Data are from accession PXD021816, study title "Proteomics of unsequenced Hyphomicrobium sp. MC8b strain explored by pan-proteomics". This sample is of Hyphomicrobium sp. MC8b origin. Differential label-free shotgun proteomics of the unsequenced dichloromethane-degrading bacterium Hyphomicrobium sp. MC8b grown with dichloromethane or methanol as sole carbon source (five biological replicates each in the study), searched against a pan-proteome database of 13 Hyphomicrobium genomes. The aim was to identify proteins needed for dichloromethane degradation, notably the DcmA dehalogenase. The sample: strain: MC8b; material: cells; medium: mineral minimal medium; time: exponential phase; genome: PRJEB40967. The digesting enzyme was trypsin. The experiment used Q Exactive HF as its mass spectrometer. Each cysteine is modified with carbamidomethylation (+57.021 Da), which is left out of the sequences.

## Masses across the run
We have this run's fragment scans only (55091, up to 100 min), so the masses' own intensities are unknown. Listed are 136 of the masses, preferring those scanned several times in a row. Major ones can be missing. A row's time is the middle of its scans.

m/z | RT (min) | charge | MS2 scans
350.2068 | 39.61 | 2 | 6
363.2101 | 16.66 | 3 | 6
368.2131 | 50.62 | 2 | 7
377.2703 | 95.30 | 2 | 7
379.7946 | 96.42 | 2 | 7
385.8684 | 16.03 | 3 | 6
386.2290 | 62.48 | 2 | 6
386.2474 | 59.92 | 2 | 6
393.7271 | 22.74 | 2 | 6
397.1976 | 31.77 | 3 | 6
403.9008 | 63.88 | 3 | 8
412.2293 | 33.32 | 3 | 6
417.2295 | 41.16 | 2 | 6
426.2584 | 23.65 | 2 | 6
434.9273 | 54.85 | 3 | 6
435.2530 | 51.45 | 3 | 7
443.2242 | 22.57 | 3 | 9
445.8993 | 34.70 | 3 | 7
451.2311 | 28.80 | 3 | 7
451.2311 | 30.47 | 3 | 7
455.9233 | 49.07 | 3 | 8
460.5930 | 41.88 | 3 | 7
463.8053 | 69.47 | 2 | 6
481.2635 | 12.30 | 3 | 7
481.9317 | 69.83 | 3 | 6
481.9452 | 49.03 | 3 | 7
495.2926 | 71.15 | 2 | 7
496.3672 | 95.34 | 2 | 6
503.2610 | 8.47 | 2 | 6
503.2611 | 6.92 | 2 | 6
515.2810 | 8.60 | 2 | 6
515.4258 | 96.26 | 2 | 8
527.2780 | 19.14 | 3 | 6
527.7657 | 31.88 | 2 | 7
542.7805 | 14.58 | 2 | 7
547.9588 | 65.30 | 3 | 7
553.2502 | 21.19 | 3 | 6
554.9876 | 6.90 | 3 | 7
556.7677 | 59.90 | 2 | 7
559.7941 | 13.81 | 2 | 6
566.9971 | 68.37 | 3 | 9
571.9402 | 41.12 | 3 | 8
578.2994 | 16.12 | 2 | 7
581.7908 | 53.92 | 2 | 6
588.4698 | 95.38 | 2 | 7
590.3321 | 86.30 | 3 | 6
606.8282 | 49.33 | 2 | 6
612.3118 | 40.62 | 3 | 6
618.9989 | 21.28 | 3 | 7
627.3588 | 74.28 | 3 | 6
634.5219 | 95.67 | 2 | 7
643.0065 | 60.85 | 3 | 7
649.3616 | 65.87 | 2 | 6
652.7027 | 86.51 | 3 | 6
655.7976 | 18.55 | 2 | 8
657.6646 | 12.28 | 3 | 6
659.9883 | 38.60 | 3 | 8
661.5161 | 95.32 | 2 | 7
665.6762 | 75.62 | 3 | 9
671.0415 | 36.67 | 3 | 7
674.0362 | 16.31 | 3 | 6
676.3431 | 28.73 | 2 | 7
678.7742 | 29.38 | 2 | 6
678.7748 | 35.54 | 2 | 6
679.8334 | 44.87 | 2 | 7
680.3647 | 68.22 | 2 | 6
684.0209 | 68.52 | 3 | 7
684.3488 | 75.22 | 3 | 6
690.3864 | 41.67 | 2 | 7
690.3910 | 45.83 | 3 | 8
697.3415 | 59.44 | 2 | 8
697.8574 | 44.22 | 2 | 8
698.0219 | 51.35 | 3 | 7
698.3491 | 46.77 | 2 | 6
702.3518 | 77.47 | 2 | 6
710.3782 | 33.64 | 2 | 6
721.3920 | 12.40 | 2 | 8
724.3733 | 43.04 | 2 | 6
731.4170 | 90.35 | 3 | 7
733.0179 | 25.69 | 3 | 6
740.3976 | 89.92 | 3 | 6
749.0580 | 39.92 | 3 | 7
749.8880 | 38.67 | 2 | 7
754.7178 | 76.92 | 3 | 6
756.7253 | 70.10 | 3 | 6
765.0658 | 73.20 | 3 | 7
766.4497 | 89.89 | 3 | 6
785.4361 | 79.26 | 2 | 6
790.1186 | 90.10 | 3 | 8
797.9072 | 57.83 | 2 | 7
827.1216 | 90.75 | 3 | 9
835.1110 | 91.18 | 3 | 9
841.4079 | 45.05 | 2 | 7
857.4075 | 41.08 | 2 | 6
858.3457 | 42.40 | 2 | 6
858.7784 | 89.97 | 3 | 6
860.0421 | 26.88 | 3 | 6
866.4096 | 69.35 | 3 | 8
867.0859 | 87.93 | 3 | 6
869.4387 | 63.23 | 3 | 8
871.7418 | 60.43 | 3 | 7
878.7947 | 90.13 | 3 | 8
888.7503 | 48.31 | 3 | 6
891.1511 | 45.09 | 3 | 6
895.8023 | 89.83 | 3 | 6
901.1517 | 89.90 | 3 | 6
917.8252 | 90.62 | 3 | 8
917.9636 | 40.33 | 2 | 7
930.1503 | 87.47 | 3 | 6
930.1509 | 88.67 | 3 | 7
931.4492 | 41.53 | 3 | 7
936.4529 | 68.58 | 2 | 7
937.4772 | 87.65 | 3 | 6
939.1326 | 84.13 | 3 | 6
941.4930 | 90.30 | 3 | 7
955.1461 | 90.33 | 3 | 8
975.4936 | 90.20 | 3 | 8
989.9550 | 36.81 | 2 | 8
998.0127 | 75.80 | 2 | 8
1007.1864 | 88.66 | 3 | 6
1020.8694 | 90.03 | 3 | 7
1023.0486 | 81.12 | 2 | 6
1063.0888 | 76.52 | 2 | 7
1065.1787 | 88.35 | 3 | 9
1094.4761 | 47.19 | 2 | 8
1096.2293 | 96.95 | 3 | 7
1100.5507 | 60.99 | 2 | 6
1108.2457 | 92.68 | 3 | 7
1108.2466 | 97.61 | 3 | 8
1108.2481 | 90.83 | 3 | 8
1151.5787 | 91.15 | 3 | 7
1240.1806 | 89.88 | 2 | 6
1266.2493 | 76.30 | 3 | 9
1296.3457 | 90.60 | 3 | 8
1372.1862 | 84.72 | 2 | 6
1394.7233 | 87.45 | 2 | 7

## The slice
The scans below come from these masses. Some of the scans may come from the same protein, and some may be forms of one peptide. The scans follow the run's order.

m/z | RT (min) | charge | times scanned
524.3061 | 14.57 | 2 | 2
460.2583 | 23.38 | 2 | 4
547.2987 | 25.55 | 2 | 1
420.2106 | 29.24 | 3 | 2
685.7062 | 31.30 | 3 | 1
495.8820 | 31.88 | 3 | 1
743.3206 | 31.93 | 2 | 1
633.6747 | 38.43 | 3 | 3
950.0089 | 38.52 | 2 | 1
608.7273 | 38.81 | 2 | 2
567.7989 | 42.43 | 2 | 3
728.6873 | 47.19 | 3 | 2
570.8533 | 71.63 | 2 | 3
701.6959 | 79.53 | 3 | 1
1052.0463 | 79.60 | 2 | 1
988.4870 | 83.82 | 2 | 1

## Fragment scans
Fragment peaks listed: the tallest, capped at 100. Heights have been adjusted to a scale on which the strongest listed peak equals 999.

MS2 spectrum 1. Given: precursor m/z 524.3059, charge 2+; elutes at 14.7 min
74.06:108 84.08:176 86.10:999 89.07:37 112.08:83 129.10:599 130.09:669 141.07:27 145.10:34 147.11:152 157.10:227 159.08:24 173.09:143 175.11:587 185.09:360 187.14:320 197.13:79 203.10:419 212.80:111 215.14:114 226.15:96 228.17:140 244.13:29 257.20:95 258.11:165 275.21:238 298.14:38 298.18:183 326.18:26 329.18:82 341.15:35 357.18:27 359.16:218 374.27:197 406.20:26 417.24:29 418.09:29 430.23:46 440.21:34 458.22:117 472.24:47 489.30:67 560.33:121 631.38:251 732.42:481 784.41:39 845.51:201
Possible sequences:
- TTITAADVKK, near certain
Protein: Elongation factor Ts (tsf, A0A1I7NFY4, Hyphomicrobium facile)
Marked peaks: 74.06 a1, 84.08 imm(K-NH3), 86.10 imm(L/I), 129.10 y1-H2O, 130.09 y1-NH3, 145.10 internal-TA-CO, 147.11 y1, 173.09 internal-TA, 175.11 a2, 185.09 b2-H2O, 187.14 internal-TI-CO, 197.13 internal-TI-H2O, 203.10 b2, 215.14 internal-TI, 228.17 internal-VK, 244.13 internal-TAA, 257.20 y2-H2O, 258.11 internal-AAD, 275.21 y2, 298.18 b3-H2O, 357.18 internal-AADV, 359.16 internal-TAAD, 374.27 y3, 417.24 b4, 489.30 y4, 560.33 y5, 631.38 y6, 732.42 y7, 845.51 y8

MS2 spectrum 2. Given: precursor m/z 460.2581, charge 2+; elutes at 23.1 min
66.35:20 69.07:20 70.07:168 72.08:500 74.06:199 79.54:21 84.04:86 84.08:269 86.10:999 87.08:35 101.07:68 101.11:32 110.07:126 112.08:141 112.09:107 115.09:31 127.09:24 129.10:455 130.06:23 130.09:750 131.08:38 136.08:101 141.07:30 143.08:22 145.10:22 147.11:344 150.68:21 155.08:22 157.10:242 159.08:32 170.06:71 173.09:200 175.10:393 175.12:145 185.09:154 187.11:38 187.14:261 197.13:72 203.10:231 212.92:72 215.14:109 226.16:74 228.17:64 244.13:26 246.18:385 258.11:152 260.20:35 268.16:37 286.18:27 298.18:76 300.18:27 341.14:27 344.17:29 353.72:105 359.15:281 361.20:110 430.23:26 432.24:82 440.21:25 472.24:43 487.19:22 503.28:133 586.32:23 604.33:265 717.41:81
Against scan 1, the neutral mass is about 128.10 Da lighter. The peaks in common include scan 1's b2 and y1. Moved by the same mass: scan 1's y3 to 246.18 (y2 here), y4 to 361.20 (y3 here), y5 to 432.24 (y4 here), y6 to 503.28 (y5 here), y7 to 604.33 (y6 here).
Possible sequences:
- TTITAADVK, near certain
Protein: Elongation factor Ts (tsf, A0A1I7NFY4, Hyphomicrobium facile)
Marked peaks: 72.08 imm(V), 74.06 a1, 84.08 imm(K-NH3), 86.10 imm(L/I), 101.11 imm(K), 115.09 internal-AA-CO, 129.10 y1-H2O, 130.09 y1-NH3, 143.08 internal-AA, 145.10 internal-TA-CO, 147.11 y1, 155.08 internal-TA-H2O, 173.09 internal-TA, 175.10 a2, 185.09 b2-H2O, 187.14 internal-TI-CO, 197.13 internal-TI-H2O, 203.10 b2, 215.14 internal-TI, 228.17 y2-H2O, 244.13 internal-TAA, 246.18 y2, 258.11 internal-AAD, 268.16 internal-ITA-H2O, 286.18 internal-ITA, 298.18 b3-H2O, 359.15 internal-TAAD, 361.20 y3, 432.24 y4, 503.28 y5, 586.32 y6-H2O, 604.33 y6, 717.41 y7

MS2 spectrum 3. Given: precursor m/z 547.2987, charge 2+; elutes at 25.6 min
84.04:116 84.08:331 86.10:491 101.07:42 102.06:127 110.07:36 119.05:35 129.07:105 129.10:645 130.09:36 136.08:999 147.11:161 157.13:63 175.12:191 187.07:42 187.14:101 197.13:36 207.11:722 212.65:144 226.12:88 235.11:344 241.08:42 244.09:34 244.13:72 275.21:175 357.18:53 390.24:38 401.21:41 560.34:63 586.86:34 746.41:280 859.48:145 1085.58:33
Possible sequences:
- YALGEGIDKK, near certain
Protein: a variant or close relative of Elongation factor Ts (tsf, A0A1I7NFY4, Hyphomicrobium facile)
Marked peaks: 84.04 imm(E-H2O), 84.08 imm(K-NH3), 86.10 imm(L/I), 102.06 imm(E), 129.10 y1-H2O, 130.09 y1-NH3, 136.08 imm(Y), 147.11 y1, 187.07 internal-GE, 207.11 a2, 235.11 b2, 244.09 internal-GEG, 244.13 internal-DK, 275.21 y2, 357.18 internal-LGEG, 390.24 y3, 560.34 y5, 746.41 y7, 859.48 y8

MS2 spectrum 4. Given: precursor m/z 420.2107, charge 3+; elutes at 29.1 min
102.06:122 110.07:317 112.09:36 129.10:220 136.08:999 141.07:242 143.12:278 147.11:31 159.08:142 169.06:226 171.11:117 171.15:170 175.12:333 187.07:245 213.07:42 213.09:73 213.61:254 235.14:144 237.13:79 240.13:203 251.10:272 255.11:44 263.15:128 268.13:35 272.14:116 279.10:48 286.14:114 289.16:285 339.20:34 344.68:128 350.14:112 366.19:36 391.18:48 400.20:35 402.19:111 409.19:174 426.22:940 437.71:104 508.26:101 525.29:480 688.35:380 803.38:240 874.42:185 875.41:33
Possible sequences:
- EGVVADYVHNR, near certain
Protein: Elongation factor Ts (tsf, A0A1I7NFY4, Hyphomicrobium facile)
Marked peaks: 102.06 a1, 110.07 imm(H), 112.09 imm(R-NH3), 136.08 imm(Y), 143.12 internal-VA-CO, 159.08 a2, 169.06 b2-H2O, 171.11 internal-VA, 175.12 y1, 187.07 b2, 213.61 y3++, 237.13 internal-VH, 251.10 internal-DY-CO, 263.15 y4++, 268.13 b3-H2O, 272.14 y2-NH3, 279.10 internal-DY, 286.14 b3, 289.16 y2, 344.68 y5++, 350.14 internal-ADY, 400.20 internal-YVH, 402.19 y6++, 409.19 y3-NH3, 426.22 y3, 437.71 y7++, 508.26 y4-NH3, 525.29 y4, 688.35 y5, 803.38 y6, 874.42 y7

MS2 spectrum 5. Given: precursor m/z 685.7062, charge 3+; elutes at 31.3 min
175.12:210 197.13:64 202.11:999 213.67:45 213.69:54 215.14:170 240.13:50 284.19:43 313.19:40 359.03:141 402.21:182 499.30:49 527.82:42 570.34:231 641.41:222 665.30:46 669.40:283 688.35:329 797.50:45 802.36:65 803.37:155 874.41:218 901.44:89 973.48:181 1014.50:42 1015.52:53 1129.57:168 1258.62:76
Relative to scan 4, the neutral mass is about 796.49 Da heavier. Shared peaks include scan 4's y1, y5, y6 and y7.
Possible sequences:
- RTAAVAVKEGVVADYVHNR, near certain
Protein: Elongation factor Ts (tsf, A0A1I7NFY4, Hyphomicrobium facile)
Marked peaks: 175.12 y1, 313.19 internal-AAVA, 499.30 b5, 641.41 a7, 669.40 b7, 688.35 y5, 797.50 b8, 803.37 y6, 874.41 y7, 973.48 y8, 1129.57 y10, 1258.62 y11

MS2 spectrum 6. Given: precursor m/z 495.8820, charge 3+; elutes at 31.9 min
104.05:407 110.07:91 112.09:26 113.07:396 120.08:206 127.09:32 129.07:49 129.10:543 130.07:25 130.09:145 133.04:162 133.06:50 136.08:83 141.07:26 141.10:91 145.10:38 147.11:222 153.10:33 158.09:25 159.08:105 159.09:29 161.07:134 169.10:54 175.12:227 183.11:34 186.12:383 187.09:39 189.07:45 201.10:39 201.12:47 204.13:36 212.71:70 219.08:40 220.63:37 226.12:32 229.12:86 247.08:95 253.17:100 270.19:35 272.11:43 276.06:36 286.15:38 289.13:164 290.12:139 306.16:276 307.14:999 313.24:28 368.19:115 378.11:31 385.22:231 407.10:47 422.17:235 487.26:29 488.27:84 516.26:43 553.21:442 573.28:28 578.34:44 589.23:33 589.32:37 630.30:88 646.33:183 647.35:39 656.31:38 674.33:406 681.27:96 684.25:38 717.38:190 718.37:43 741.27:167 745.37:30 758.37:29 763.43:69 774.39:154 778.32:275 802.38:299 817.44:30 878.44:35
Possible sequences:
- LRDMTGAGMMDCK, near certain
Protein: Elongation factor Ts (tsf, A0A1I7NFY4, Hyphomicrobium facile)
Marked peaks: 104.05 imm(M), 112.09 imm(R-NH3), 127.09 b2-NH3++, 129.07 internal-GA, 129.10 y1-H2O, 130.09 y1-NH3, 133.04 imm(C(cam)), 141.07 internal-TG-H2O, 147.11 y1, 159.08 internal-TG, 161.07 internal-GM-CO, 189.07 internal-GM, 219.08 internal-DM-CO, 247.08 internal-DM, 253.17 b2-NH3, 270.19 b2, 276.06 internal-DC, 289.13 y2-H2O, 290.12 y2-NH3, 307.14 y2, 368.19 b3-NH3, 378.11 internal-MMD, 385.22 b3, 407.10 internal-MDC, 422.17 y3, 488.27 a4, 516.26 b4, 553.21 y4, 646.33 a6, 656.31 b6-H2O, 674.33 b6, 684.25 y5, 741.27 y6, 745.37 b7, 774.39 a8, 802.38 b8

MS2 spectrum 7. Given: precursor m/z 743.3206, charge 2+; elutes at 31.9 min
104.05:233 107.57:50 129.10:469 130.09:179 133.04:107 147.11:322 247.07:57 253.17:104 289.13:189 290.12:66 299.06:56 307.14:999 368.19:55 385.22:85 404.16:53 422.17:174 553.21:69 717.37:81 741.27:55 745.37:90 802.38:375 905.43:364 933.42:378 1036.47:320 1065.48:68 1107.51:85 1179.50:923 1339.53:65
Same neutral mass as scan 6, in a different charge state and at about the same time. Shared peaks include scan 6's b3, b7, b8, y1, y2, y3, y4 and y6.
Possible sequences:
- LRDMTGAGMMDCK, near certain
Protein: Elongation factor Ts (tsf, A0A1I7NFY4, Hyphomicrobium facile)
Marked peaks: 104.05 imm(M), 129.10 y1-H2O, 130.09 y1-NH3, 133.04 imm(C(cam)), 147.11 y1, 247.07 internal-DM, 253.17 b2-NH3, 289.13 y2-H2O, 290.12 y2-NH3, 307.14 y2, 368.19 b3-NH3, 385.22 b3, 404.16 y3-H2O, 422.17 y3, 553.21 y4, 717.37 a7, 741.27 y6, 745.37 b7, 802.38 b8, 905.43 a9, 933.42 b9, 1179.50 b11, 1339.53 b12

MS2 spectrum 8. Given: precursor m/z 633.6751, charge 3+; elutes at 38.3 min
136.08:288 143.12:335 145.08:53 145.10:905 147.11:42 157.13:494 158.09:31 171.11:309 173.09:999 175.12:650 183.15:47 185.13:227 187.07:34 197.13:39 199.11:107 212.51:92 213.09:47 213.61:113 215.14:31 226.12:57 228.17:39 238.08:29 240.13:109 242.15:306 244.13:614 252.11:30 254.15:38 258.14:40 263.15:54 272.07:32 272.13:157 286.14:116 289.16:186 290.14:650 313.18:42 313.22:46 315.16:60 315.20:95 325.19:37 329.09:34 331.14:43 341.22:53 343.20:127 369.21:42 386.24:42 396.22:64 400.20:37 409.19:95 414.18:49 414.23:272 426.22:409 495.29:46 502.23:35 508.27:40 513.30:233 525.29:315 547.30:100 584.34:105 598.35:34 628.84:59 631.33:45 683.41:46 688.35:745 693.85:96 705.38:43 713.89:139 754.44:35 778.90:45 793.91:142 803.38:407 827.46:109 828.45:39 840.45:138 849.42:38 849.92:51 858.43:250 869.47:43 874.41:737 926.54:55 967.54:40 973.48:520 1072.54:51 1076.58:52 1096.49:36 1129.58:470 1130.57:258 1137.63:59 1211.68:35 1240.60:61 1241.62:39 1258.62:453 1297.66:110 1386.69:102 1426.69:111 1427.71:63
Relative to scan 5, the neutral mass is about 156.09 Da lighter. The peaks in common include that scan's y1, y5, y6, y7, y8, y10 and y11. Shifted by that mass: that scan's b5 to 343.20 (b4 here), b7 to 513.30 (b6 here).
Possible sequences:
- TAAVAVKEGVVADYVHNR, near certain
Protein: Elongation factor Ts (tsf, A0A1I7NFY4, Hyphomicrobium facile)
Marked peaks: 136.08 imm(Y), 143.12 internal-AV-CO, 145.08 y2++, 145.10 a2, 158.09 y1-NH3, 171.11 internal-AV, 173.09 b2, 175.12 y1, 187.07 internal-EG, 213.61 y3++, 226.12 b3-H2O, 228.17 internal-VK, 240.13 internal-KE-H2O, 242.15 internal-AAV, 244.13 b3, 252.11 internal-HN, 258.14 internal-KE, 263.15 y4++, 272.13 y2-NH3, 286.14 internal-EGV, 289.16 y2, 313.18 internal-AAVA, 315.16 internal-KEG, 315.20 a4, 325.19 b4-H2O, 341.22 internal-AVAV, 343.20 b4, 386.24 a5, 396.22 b5-H2O, 400.20 internal-YVH, 409.19 y3-NH3, 414.23 b5, 426.22 y3, 495.29 b6-H2O, 508.27 y4-NH3, 513.30 b6, 525.29 y4, 688.35 y5, 693.85 y12++, 778.90 y14++, 803.38 y6, 827.46 b9, 828.45 y15++, 874.41 y7, 926.54 b10, 973.48 y8, 1072.54 y9, 1129.58 y10, 1211.68 b13, 1240.60 y11-H2O, 1258.62 y11, 1386.69 y12

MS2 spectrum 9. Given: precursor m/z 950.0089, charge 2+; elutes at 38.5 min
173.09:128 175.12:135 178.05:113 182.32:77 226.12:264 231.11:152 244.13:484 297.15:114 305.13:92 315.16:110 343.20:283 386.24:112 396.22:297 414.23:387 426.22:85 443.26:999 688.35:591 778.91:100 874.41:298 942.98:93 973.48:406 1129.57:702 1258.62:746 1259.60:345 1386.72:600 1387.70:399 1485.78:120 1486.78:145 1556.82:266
The same neutral mass as scan 8, at another charge and at about the same time. The peaks in common include scan 8's y3, y5, y7, y8, y10, y11, y12 and y14++.
Possible sequences:
- TAAVAVKEGVVADYVHNR, near certain
Protein: Elongation factor Ts (tsf, A0A1I7NFY4, Hyphomicrobium facile)
Marked peaks: 173.09 b2, 175.12 y1, 226.12 b3-H2O, 244.13 b3, 297.15 internal-KEG-H2O, 315.16 internal-KEG, 343.20 b4, 396.22 b5-H2O, 414.23 b5, 426.22 y3, 688.35 y5, 778.91 y14++, 874.41 y7, 973.48 y8, 1129.57 y10, 1258.62 y11, 1386.72 y12, 1485.78 y13, 1486.78 y13 iso1, 1556.82 y14

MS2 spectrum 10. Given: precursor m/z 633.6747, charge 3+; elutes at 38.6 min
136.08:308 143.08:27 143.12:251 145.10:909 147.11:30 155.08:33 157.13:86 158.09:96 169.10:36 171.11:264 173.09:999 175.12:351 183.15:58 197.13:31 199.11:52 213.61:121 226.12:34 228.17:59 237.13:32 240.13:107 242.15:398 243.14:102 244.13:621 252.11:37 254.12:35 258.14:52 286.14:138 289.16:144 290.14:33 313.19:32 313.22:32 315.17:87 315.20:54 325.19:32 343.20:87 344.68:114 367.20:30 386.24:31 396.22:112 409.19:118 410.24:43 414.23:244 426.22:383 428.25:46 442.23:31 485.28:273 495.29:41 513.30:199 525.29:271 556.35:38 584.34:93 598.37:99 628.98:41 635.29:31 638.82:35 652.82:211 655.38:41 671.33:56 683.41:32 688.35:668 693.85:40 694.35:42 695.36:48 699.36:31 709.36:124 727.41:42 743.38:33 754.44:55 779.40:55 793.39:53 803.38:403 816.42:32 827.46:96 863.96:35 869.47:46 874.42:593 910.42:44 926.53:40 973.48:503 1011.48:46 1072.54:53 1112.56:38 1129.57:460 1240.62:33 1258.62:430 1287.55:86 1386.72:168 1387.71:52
Same neutral mass as scan 9, in a different charge state and at about the same time. Shared peaks include scan 9's b5, y1, y3, y5, y7, y8, y10 and y11.
Possible sequences:
- TAAVAVKEGVVADYVHNR, near certain
Protein: Elongation factor Ts (tsf, A0A1I7NFY4, Hyphomicrobium facile)
Marked peaks: 136.08 imm(Y), 143.08 internal-AA, 143.12 internal-AV-CO, 145.10 a2, 155.08 b2-H2O, 158.09 y1-NH3, 171.11 internal-AV, 173.09 b2, 175.12 y1, 213.61 y3++, 226.12 b3-H2O, 228.17 internal-VK, 237.13 internal-VH, 240.13 internal-KE-H2O, 242.15 internal-AAV, 244.13 b3, 252.11 internal-HN, 258.14 internal-KE, 286.14 internal-EGV, 289.16 y2, 313.19 internal-AAVA, 315.17 internal-KEG, 315.20 a4, 325.19 b4-H2O, 343.20 b4, 344.68 y5++, 386.24 a5, 396.22 b5-H2O, 409.19 y3-NH3, 414.23 b5, 426.22 y3, 428.25 internal-AVKE, 495.29 b6-H2O, 513.30 b6, 525.29 y4, 671.33 y5-NH3, 688.35 y5, 693.85 y12++, 694.35 y12++ iso1, 803.38 y6, 827.46 b9, 863.96 y16++, 874.42 y7, 926.53 b10, 973.48 y8, 1129.57 y10, 1258.62 y11

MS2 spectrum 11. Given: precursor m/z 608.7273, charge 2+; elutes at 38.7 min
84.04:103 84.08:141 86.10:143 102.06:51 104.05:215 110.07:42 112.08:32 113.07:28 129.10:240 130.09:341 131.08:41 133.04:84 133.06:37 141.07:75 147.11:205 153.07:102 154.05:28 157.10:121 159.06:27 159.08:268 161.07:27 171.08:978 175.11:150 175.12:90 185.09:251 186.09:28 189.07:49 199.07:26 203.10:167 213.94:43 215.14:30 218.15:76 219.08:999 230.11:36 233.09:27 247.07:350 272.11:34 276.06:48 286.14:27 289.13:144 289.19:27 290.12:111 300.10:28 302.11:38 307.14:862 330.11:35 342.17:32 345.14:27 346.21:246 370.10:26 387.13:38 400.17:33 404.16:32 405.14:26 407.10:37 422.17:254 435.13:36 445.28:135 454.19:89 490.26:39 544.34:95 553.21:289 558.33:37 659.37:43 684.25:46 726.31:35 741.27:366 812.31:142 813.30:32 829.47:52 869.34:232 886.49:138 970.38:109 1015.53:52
Against scan 6, this peptide measures about 269.18 Da lighter. Recurring here: that scan's y1, y2, y3, y4, y5 and y6. Shifted by that mass: scan 6's b4 to 247.07 (b2 here), b6 to 405.14 (b4 here).
Possible sequences:
- DMTGAGMMDCK, near certain
Protein: Elongation factor Ts (tsf, A0A1I7NFY4, Hyphomicrobium facile)
Marked peaks: 84.08 imm(K-NH3), 104.05 imm(M), 129.10 y1-H2O, 130.09 y1-NH3, 131.08 internal-TG-CO, 133.04 imm(C(cam)), 141.07 internal-TG-H2O, 147.11 y1, 159.08 internal-TG, 161.07 internal-GM-CO, 186.09 internal-GAG, 189.07 internal-GM, 219.08 a2, 230.11 internal-TGA, 233.09 internal-MT, 247.07 b2, 276.06 internal-DC, 289.13 y2-H2O, 290.12 y2-NH3, 307.14 y2, 330.11 b3-H2O, 387.13 b4-H2O, 404.16 y3-H2O, 405.14 b4, 407.10 internal-MDC, 422.17 y3, 435.13 internal-GMMD, 553.21 y4, 684.25 y5, 741.27 y6, 812.31 y7, 869.34 y8, 970.38 y9

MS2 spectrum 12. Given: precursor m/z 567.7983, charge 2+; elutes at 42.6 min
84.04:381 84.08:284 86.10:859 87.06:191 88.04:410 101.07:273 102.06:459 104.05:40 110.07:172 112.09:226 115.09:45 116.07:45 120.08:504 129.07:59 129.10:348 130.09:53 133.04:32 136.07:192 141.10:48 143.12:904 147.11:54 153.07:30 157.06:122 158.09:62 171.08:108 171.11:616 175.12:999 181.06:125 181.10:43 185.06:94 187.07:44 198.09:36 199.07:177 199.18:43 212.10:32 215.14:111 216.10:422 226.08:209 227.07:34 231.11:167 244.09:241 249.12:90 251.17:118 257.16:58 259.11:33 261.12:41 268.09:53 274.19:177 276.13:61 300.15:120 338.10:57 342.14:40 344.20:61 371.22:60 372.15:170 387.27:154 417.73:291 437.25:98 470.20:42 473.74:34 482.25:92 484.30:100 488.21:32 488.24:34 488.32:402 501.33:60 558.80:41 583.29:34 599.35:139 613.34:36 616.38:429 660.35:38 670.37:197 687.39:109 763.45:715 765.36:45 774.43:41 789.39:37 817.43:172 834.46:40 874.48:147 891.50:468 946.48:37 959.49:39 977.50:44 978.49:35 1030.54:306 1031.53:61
Possible sequences:
- NEQFQTLVR, likely
- NEQFQTIVR, long shot
Protein: Elongation factor Ts (tsf, A0A1I7NFY4, Hyphomicrobium facile)
Marked peaks (best match): 84.04 imm(E-H2O), 86.10 imm(L/I), 87.06 a1, 101.07 imm(Q), 102.06 imm(E), 112.09 imm(R-NH3), 120.08 imm(F), 158.09 y1-NH3, 175.12 y1, 215.14 internal-TL, 216.10 a2, 226.08 b2-H2O, 227.07 b2-NH3, 244.09 b2, 257.16 y2-NH3, 274.19 y2, 276.13 internal-QF, 372.15 b3, 387.27 y3, 437.25 y7-H2O++, 488.32 y4, 599.35 y5-NH3, 616.38 y5, 763.45 y6, 874.48 y7-NH3, 891.50 y7

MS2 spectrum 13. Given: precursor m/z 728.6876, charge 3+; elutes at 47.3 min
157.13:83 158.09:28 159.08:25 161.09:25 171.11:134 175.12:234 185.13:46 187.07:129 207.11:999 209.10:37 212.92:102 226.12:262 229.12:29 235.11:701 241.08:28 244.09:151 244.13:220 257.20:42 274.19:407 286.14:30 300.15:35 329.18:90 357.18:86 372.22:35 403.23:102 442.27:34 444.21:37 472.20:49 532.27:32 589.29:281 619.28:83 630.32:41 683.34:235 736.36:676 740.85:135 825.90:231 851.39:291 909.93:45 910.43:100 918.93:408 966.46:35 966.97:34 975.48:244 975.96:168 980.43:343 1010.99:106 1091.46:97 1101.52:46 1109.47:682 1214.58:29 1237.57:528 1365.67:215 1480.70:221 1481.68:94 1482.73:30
Compared with scan 3, the neutral mass is about 1090.46 Da heavier. The peaks in common include scan 3's b2. Moved by the same mass: that scan's y1 to 1237.57 (y10 here), y2 to 1365.67 (y11 here), y3 to 1480.70 (y12 here).
Possible sequences:
- YALGEGIDKKEEDFGEEVR, near certain
Protein: a variant or close relative of Elongation factor Ts (tsf, A0A1I7NFY4, Hyphomicrobium facile)
Marked peaks: 157.13 internal-AL-CO, 158.09 y1-NH3, 159.08 internal-GE-CO, 171.11 internal-LG, 175.12 y1, 185.13 internal-AL, 187.07 internal-GE, 207.11 a2, 229.12 internal-ID, 235.11 b2, 244.09 internal-GEG, 244.13 internal-DK, 257.20 internal-KK, 274.19 y2, 286.14 internal-GID, 300.15 internal-LGE, 357.18 internal-LGEG, 372.22 internal-DKK, 403.23 y3, 532.27 y4, 589.29 y5, 619.28 y10++, 683.34 y11++, 736.36 y6, 740.85 y12++, 825.90 y14++, 851.39 y7, 909.93 y16-H2O++, 910.43 y16-NH3++, 918.93 y16++, 975.48 y17++, 980.43 y8, 1010.99 y18++, 1091.46 y9-H2O, 1109.47 y9, 1237.57 y10, 1365.67 y11, 1480.70 y12

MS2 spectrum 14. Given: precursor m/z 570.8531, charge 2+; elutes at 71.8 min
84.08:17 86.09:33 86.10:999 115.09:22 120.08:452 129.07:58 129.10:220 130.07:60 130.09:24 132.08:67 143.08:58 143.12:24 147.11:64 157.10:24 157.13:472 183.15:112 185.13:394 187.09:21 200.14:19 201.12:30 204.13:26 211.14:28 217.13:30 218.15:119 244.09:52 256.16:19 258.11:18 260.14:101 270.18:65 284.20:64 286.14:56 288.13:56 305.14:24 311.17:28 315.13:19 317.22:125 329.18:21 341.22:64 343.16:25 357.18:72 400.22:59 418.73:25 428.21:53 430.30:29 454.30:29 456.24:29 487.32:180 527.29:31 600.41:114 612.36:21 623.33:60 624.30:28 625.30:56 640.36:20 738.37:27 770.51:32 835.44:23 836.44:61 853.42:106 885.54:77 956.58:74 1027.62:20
Possible sequences:
- IAADGLIGIVAK, near certain
Protein: a variant or close relative of Elongation factor Ts (tsf, A0A1I7NFY4, Hyphomicrobium facile)
Marked peaks: 84.08 imm(K-NH3), 86.10 imm(L/I), 115.09 internal-AA-CO, 129.10 y1-H2O, 130.09 y1-NH3, 143.08 internal-AA, 147.11 y1, 157.13 a2, 185.13 b2, 200.14 y2-H2O, 201.12 y2-NH3, 218.15 y2, 244.09 internal-ADG, 256.16 b3, 258.11 internal-AAD, 270.18 internal-GIV, 284.20 internal-GLI, 286.14 internal-DGL, 315.13 internal-AADG, 317.22 y3, 341.22 internal-GLIG, 357.18 internal-ADGL, 400.22 a5, 428.21 b5, 430.30 y4, 487.32 y5, 600.41 y6, 770.51 y8, 885.54 y9, 956.58 y10, 1027.62 y11

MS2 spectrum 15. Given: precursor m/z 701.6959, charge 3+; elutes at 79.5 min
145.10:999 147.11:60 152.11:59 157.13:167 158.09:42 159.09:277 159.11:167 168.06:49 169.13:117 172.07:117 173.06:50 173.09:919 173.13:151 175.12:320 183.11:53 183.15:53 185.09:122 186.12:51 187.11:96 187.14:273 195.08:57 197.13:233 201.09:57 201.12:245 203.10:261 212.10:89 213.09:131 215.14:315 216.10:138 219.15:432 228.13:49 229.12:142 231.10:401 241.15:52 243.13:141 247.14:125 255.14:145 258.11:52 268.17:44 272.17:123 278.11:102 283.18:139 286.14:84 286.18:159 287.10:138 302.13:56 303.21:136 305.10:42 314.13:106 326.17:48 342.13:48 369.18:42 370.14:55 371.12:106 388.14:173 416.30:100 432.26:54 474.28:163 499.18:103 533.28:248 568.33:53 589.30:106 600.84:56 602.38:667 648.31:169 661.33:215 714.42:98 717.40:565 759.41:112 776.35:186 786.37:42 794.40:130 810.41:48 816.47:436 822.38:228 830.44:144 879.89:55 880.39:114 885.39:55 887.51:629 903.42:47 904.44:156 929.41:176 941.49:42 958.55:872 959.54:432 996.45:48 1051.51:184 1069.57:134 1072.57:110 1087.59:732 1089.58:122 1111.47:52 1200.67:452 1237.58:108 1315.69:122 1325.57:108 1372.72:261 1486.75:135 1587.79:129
Possible sequences:
- TALTETNGDIEAAVDWLRK, near certain
Protein: Elongation factor Ts (tsf, A0A1I7NFY4, Hyphomicrobium facile)
Marked peaks: 145.10 a2, 147.11 y1, 159.09 imm(W), 172.07 internal-NG, 173.06 internal-GD, 173.09 b2, 187.14 internal-LT-CO, 197.13 internal-LT-H2O, 201.09 internal-EA, 201.12 internal-DI-CO, 203.10 internal-TE-CO, 213.09 internal-TE-H2O, 215.14 internal-LT, 216.10 internal-TN, 229.12 internal-DI, 231.10 internal-TE, 243.13 internal-IE, 268.17 b3-H2O, 286.14 internal-GDI, 286.18 b3, 287.10 internal-NGD, 303.21 y2, 388.14 internal-TNGD, 416.30 y3, 600.84 y10++, 602.38 y4, 717.40 y5, 794.40 y14++, 816.47 y6, 885.39 b9-H2O, 887.51 y7, 903.42 b9, 958.55 y8, 1069.57 y9-H2O, 1087.59 y9, 1200.67 y10, 1315.69 y11, 1372.72 y12, 1486.75 y13, 1587.79 y14

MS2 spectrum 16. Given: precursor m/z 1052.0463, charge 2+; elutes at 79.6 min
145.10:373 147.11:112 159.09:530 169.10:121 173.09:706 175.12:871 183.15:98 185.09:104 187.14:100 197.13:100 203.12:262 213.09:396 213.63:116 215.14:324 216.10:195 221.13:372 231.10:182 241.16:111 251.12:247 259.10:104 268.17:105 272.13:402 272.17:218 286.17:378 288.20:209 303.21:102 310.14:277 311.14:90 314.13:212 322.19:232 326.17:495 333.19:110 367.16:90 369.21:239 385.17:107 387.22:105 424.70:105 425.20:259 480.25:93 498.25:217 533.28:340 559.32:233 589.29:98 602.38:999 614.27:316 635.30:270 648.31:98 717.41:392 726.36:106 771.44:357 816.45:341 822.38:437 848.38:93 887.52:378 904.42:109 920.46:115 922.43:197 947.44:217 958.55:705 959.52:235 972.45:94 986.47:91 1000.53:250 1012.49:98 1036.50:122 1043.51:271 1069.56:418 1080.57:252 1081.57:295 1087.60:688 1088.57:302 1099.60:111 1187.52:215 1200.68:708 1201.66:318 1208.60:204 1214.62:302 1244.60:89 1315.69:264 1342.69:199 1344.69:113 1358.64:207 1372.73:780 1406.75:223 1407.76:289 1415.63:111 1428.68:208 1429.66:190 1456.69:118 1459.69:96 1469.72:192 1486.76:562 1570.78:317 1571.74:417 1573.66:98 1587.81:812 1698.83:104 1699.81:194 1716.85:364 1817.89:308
The same neutral mass as scan 15, at another charge and at about the same time. Recurring here: that scan's y7, y8, y9, y10, y11, y12, y13 and y14.
Possible sequences:
- TALTETNGDIEAAVDWLRK, very likely
Protein: Elongation factor Ts (tsf, A0A1I7NFY4, Hyphomicrobium facile)
Marked peaks: 145.10 a2, 147.11 y1, 159.09 imm(W), 173.09 b2, 187.14 internal-LT-CO, 197.13 internal-LT-H2O, 213.09 internal-TE-H2O, 215.14 internal-LT, 216.10 internal-TN, 231.10 internal-TE, 268.17 b3-H2O, 286.17 b3, 303.21 y2, 369.21 b4-H2O, 387.22 b4, 498.25 b5-H2O, 602.38 y4, 717.41 y5, 887.52 y7, 958.55 y8, 1043.51 p-NH3++, 1087.60 y9, 1200.68 y10, 1315.69 y11, 1372.73 y12, 1469.72 y13-NH3, 1486.76 y13, 1570.78 y14-NH3, 1587.81 y14, 1698.83 y15-H2O, 1699.81 y15-NH3, 1716.85 y15, 1817.89 y16

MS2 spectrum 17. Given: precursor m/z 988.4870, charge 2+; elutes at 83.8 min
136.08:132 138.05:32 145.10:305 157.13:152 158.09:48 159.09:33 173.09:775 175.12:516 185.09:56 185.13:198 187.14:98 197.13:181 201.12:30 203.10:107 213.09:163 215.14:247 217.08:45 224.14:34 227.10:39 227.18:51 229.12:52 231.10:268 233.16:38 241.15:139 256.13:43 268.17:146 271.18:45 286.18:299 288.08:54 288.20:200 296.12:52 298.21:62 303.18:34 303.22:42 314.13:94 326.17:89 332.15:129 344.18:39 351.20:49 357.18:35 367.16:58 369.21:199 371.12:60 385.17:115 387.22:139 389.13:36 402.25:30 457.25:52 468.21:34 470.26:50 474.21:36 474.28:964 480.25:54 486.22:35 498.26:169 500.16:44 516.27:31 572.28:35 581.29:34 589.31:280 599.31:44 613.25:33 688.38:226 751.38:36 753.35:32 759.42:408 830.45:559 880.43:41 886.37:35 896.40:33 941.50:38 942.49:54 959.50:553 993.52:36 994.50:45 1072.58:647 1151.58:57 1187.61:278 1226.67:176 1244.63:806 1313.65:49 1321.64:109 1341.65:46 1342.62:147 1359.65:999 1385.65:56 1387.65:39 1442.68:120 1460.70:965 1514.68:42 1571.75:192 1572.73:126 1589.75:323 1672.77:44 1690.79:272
Relative to scan 15, the neutral mass is about 127.11 Da lighter. The peaks in common include scan 15's b2 and b3. Moved by the same mass: scan 15's y13 to 1359.65 (y12 here), y14 to 1460.70 (y13 here).
Possible sequences:
- TALTETN[+0.9840]GDIEAAVDWLR, near certain
Protein: Elongation factor Ts (tsf, A0A1I7NFY4, Hyphomicrobium facile)
Marked peaks: 145.10 a2, 157.13 internal-AL-CO, 158.09 y1-NH3, 159.09 imm(W), 173.09 b2, 175.12 y1, 185.13 internal-AL, 187.14 internal-LT-CO, 197.13 internal-LT-H2O, 201.12 internal-DI-CO, 203.10 internal-TE-CO, 213.09 internal-TE-H2O, 215.14 internal-LT, 217.08 internal-TN[+0.9840], 229.12 internal-DI, 231.10 internal-TE, 268.17 b3-H2O, 271.18 y2-NH3, 286.18 b3, 288.08 internal-N[+0.9840]GD, 288.20 y2, 314.13 internal-TET-H2O, 326.17 internal-LTE-H2O, 332.15 internal-TET, 344.18 internal-LTE, 357.18 internal-AAVD, 369.21 b4-H2O, 387.22 b4, 389.13 internal-TN[+0.9840]GD, 457.25 y3-NH3, 474.28 y3, 498.26 b5-H2O, 516.27 b5, 572.28 y4-NH3, 589.31 y4, 599.31 b6-H2O, 688.38 y5, 759.42 y6, 830.45 y7, 886.37 b9-H2O, 959.50 y8, 1072.58 y9, 1187.61 y10, 1244.63 y11, 1341.65 y12-H2O, 1342.62 y12-NH3, 1359.65 y12, 1387.65 b14, 1442.68 y13-H2O, 1460.70 y13, 1571.75 y14-H2O, 1572.73 y14-NH3, 1589.75 y14, 1672.77 y15-H2O, 1690.79 y15

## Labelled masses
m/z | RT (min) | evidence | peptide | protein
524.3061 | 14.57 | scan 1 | TTITAADVKK | tsf
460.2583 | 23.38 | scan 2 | TTITAADVK | tsf
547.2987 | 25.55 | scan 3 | YALGEGIDKK | a variant or close relative of tsf
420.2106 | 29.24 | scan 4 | EGVVADYVHNR | tsf
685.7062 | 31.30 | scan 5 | RTAAVAVKEGVVADYVHNR | tsf
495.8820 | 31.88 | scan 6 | LRDMTGAGMMDCK | tsf
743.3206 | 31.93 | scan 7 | LRDMTGAGMMDCK | tsf
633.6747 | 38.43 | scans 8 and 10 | TAAVAVKEGVVADYVHNR | tsf
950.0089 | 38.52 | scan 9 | TAAVAVKEGVVADYVHNR | tsf
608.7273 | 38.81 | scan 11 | DMTGAGMMDCK | tsf
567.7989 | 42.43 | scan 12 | NEQFQTLVR (I or L uncertain) | tsf
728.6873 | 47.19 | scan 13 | YALGEGIDKKEEDFGEEVR | a variant or close relative of tsf
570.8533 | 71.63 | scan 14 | IAADGLIGIVAK | a variant or close relative of tsf
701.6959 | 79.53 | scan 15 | TALTETNGDIEAAVDWLRK | tsf
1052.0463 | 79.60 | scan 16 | TALTETNGDIEAAVDWLRK | tsf
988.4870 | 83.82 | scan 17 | TALTETN[+0.9840]GDIEAAVDWLR | tsf

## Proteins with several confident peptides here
- Scans 1, 2, 3, 4, 5, 6, 7, 8, 9, 10, 11, 12, 13, 14, 15, 16 and 17: 13 peptides of Elongation factor Ts (tsf, A0A1I7NFY4, Hyphomicrobium facile) or of its close relatives.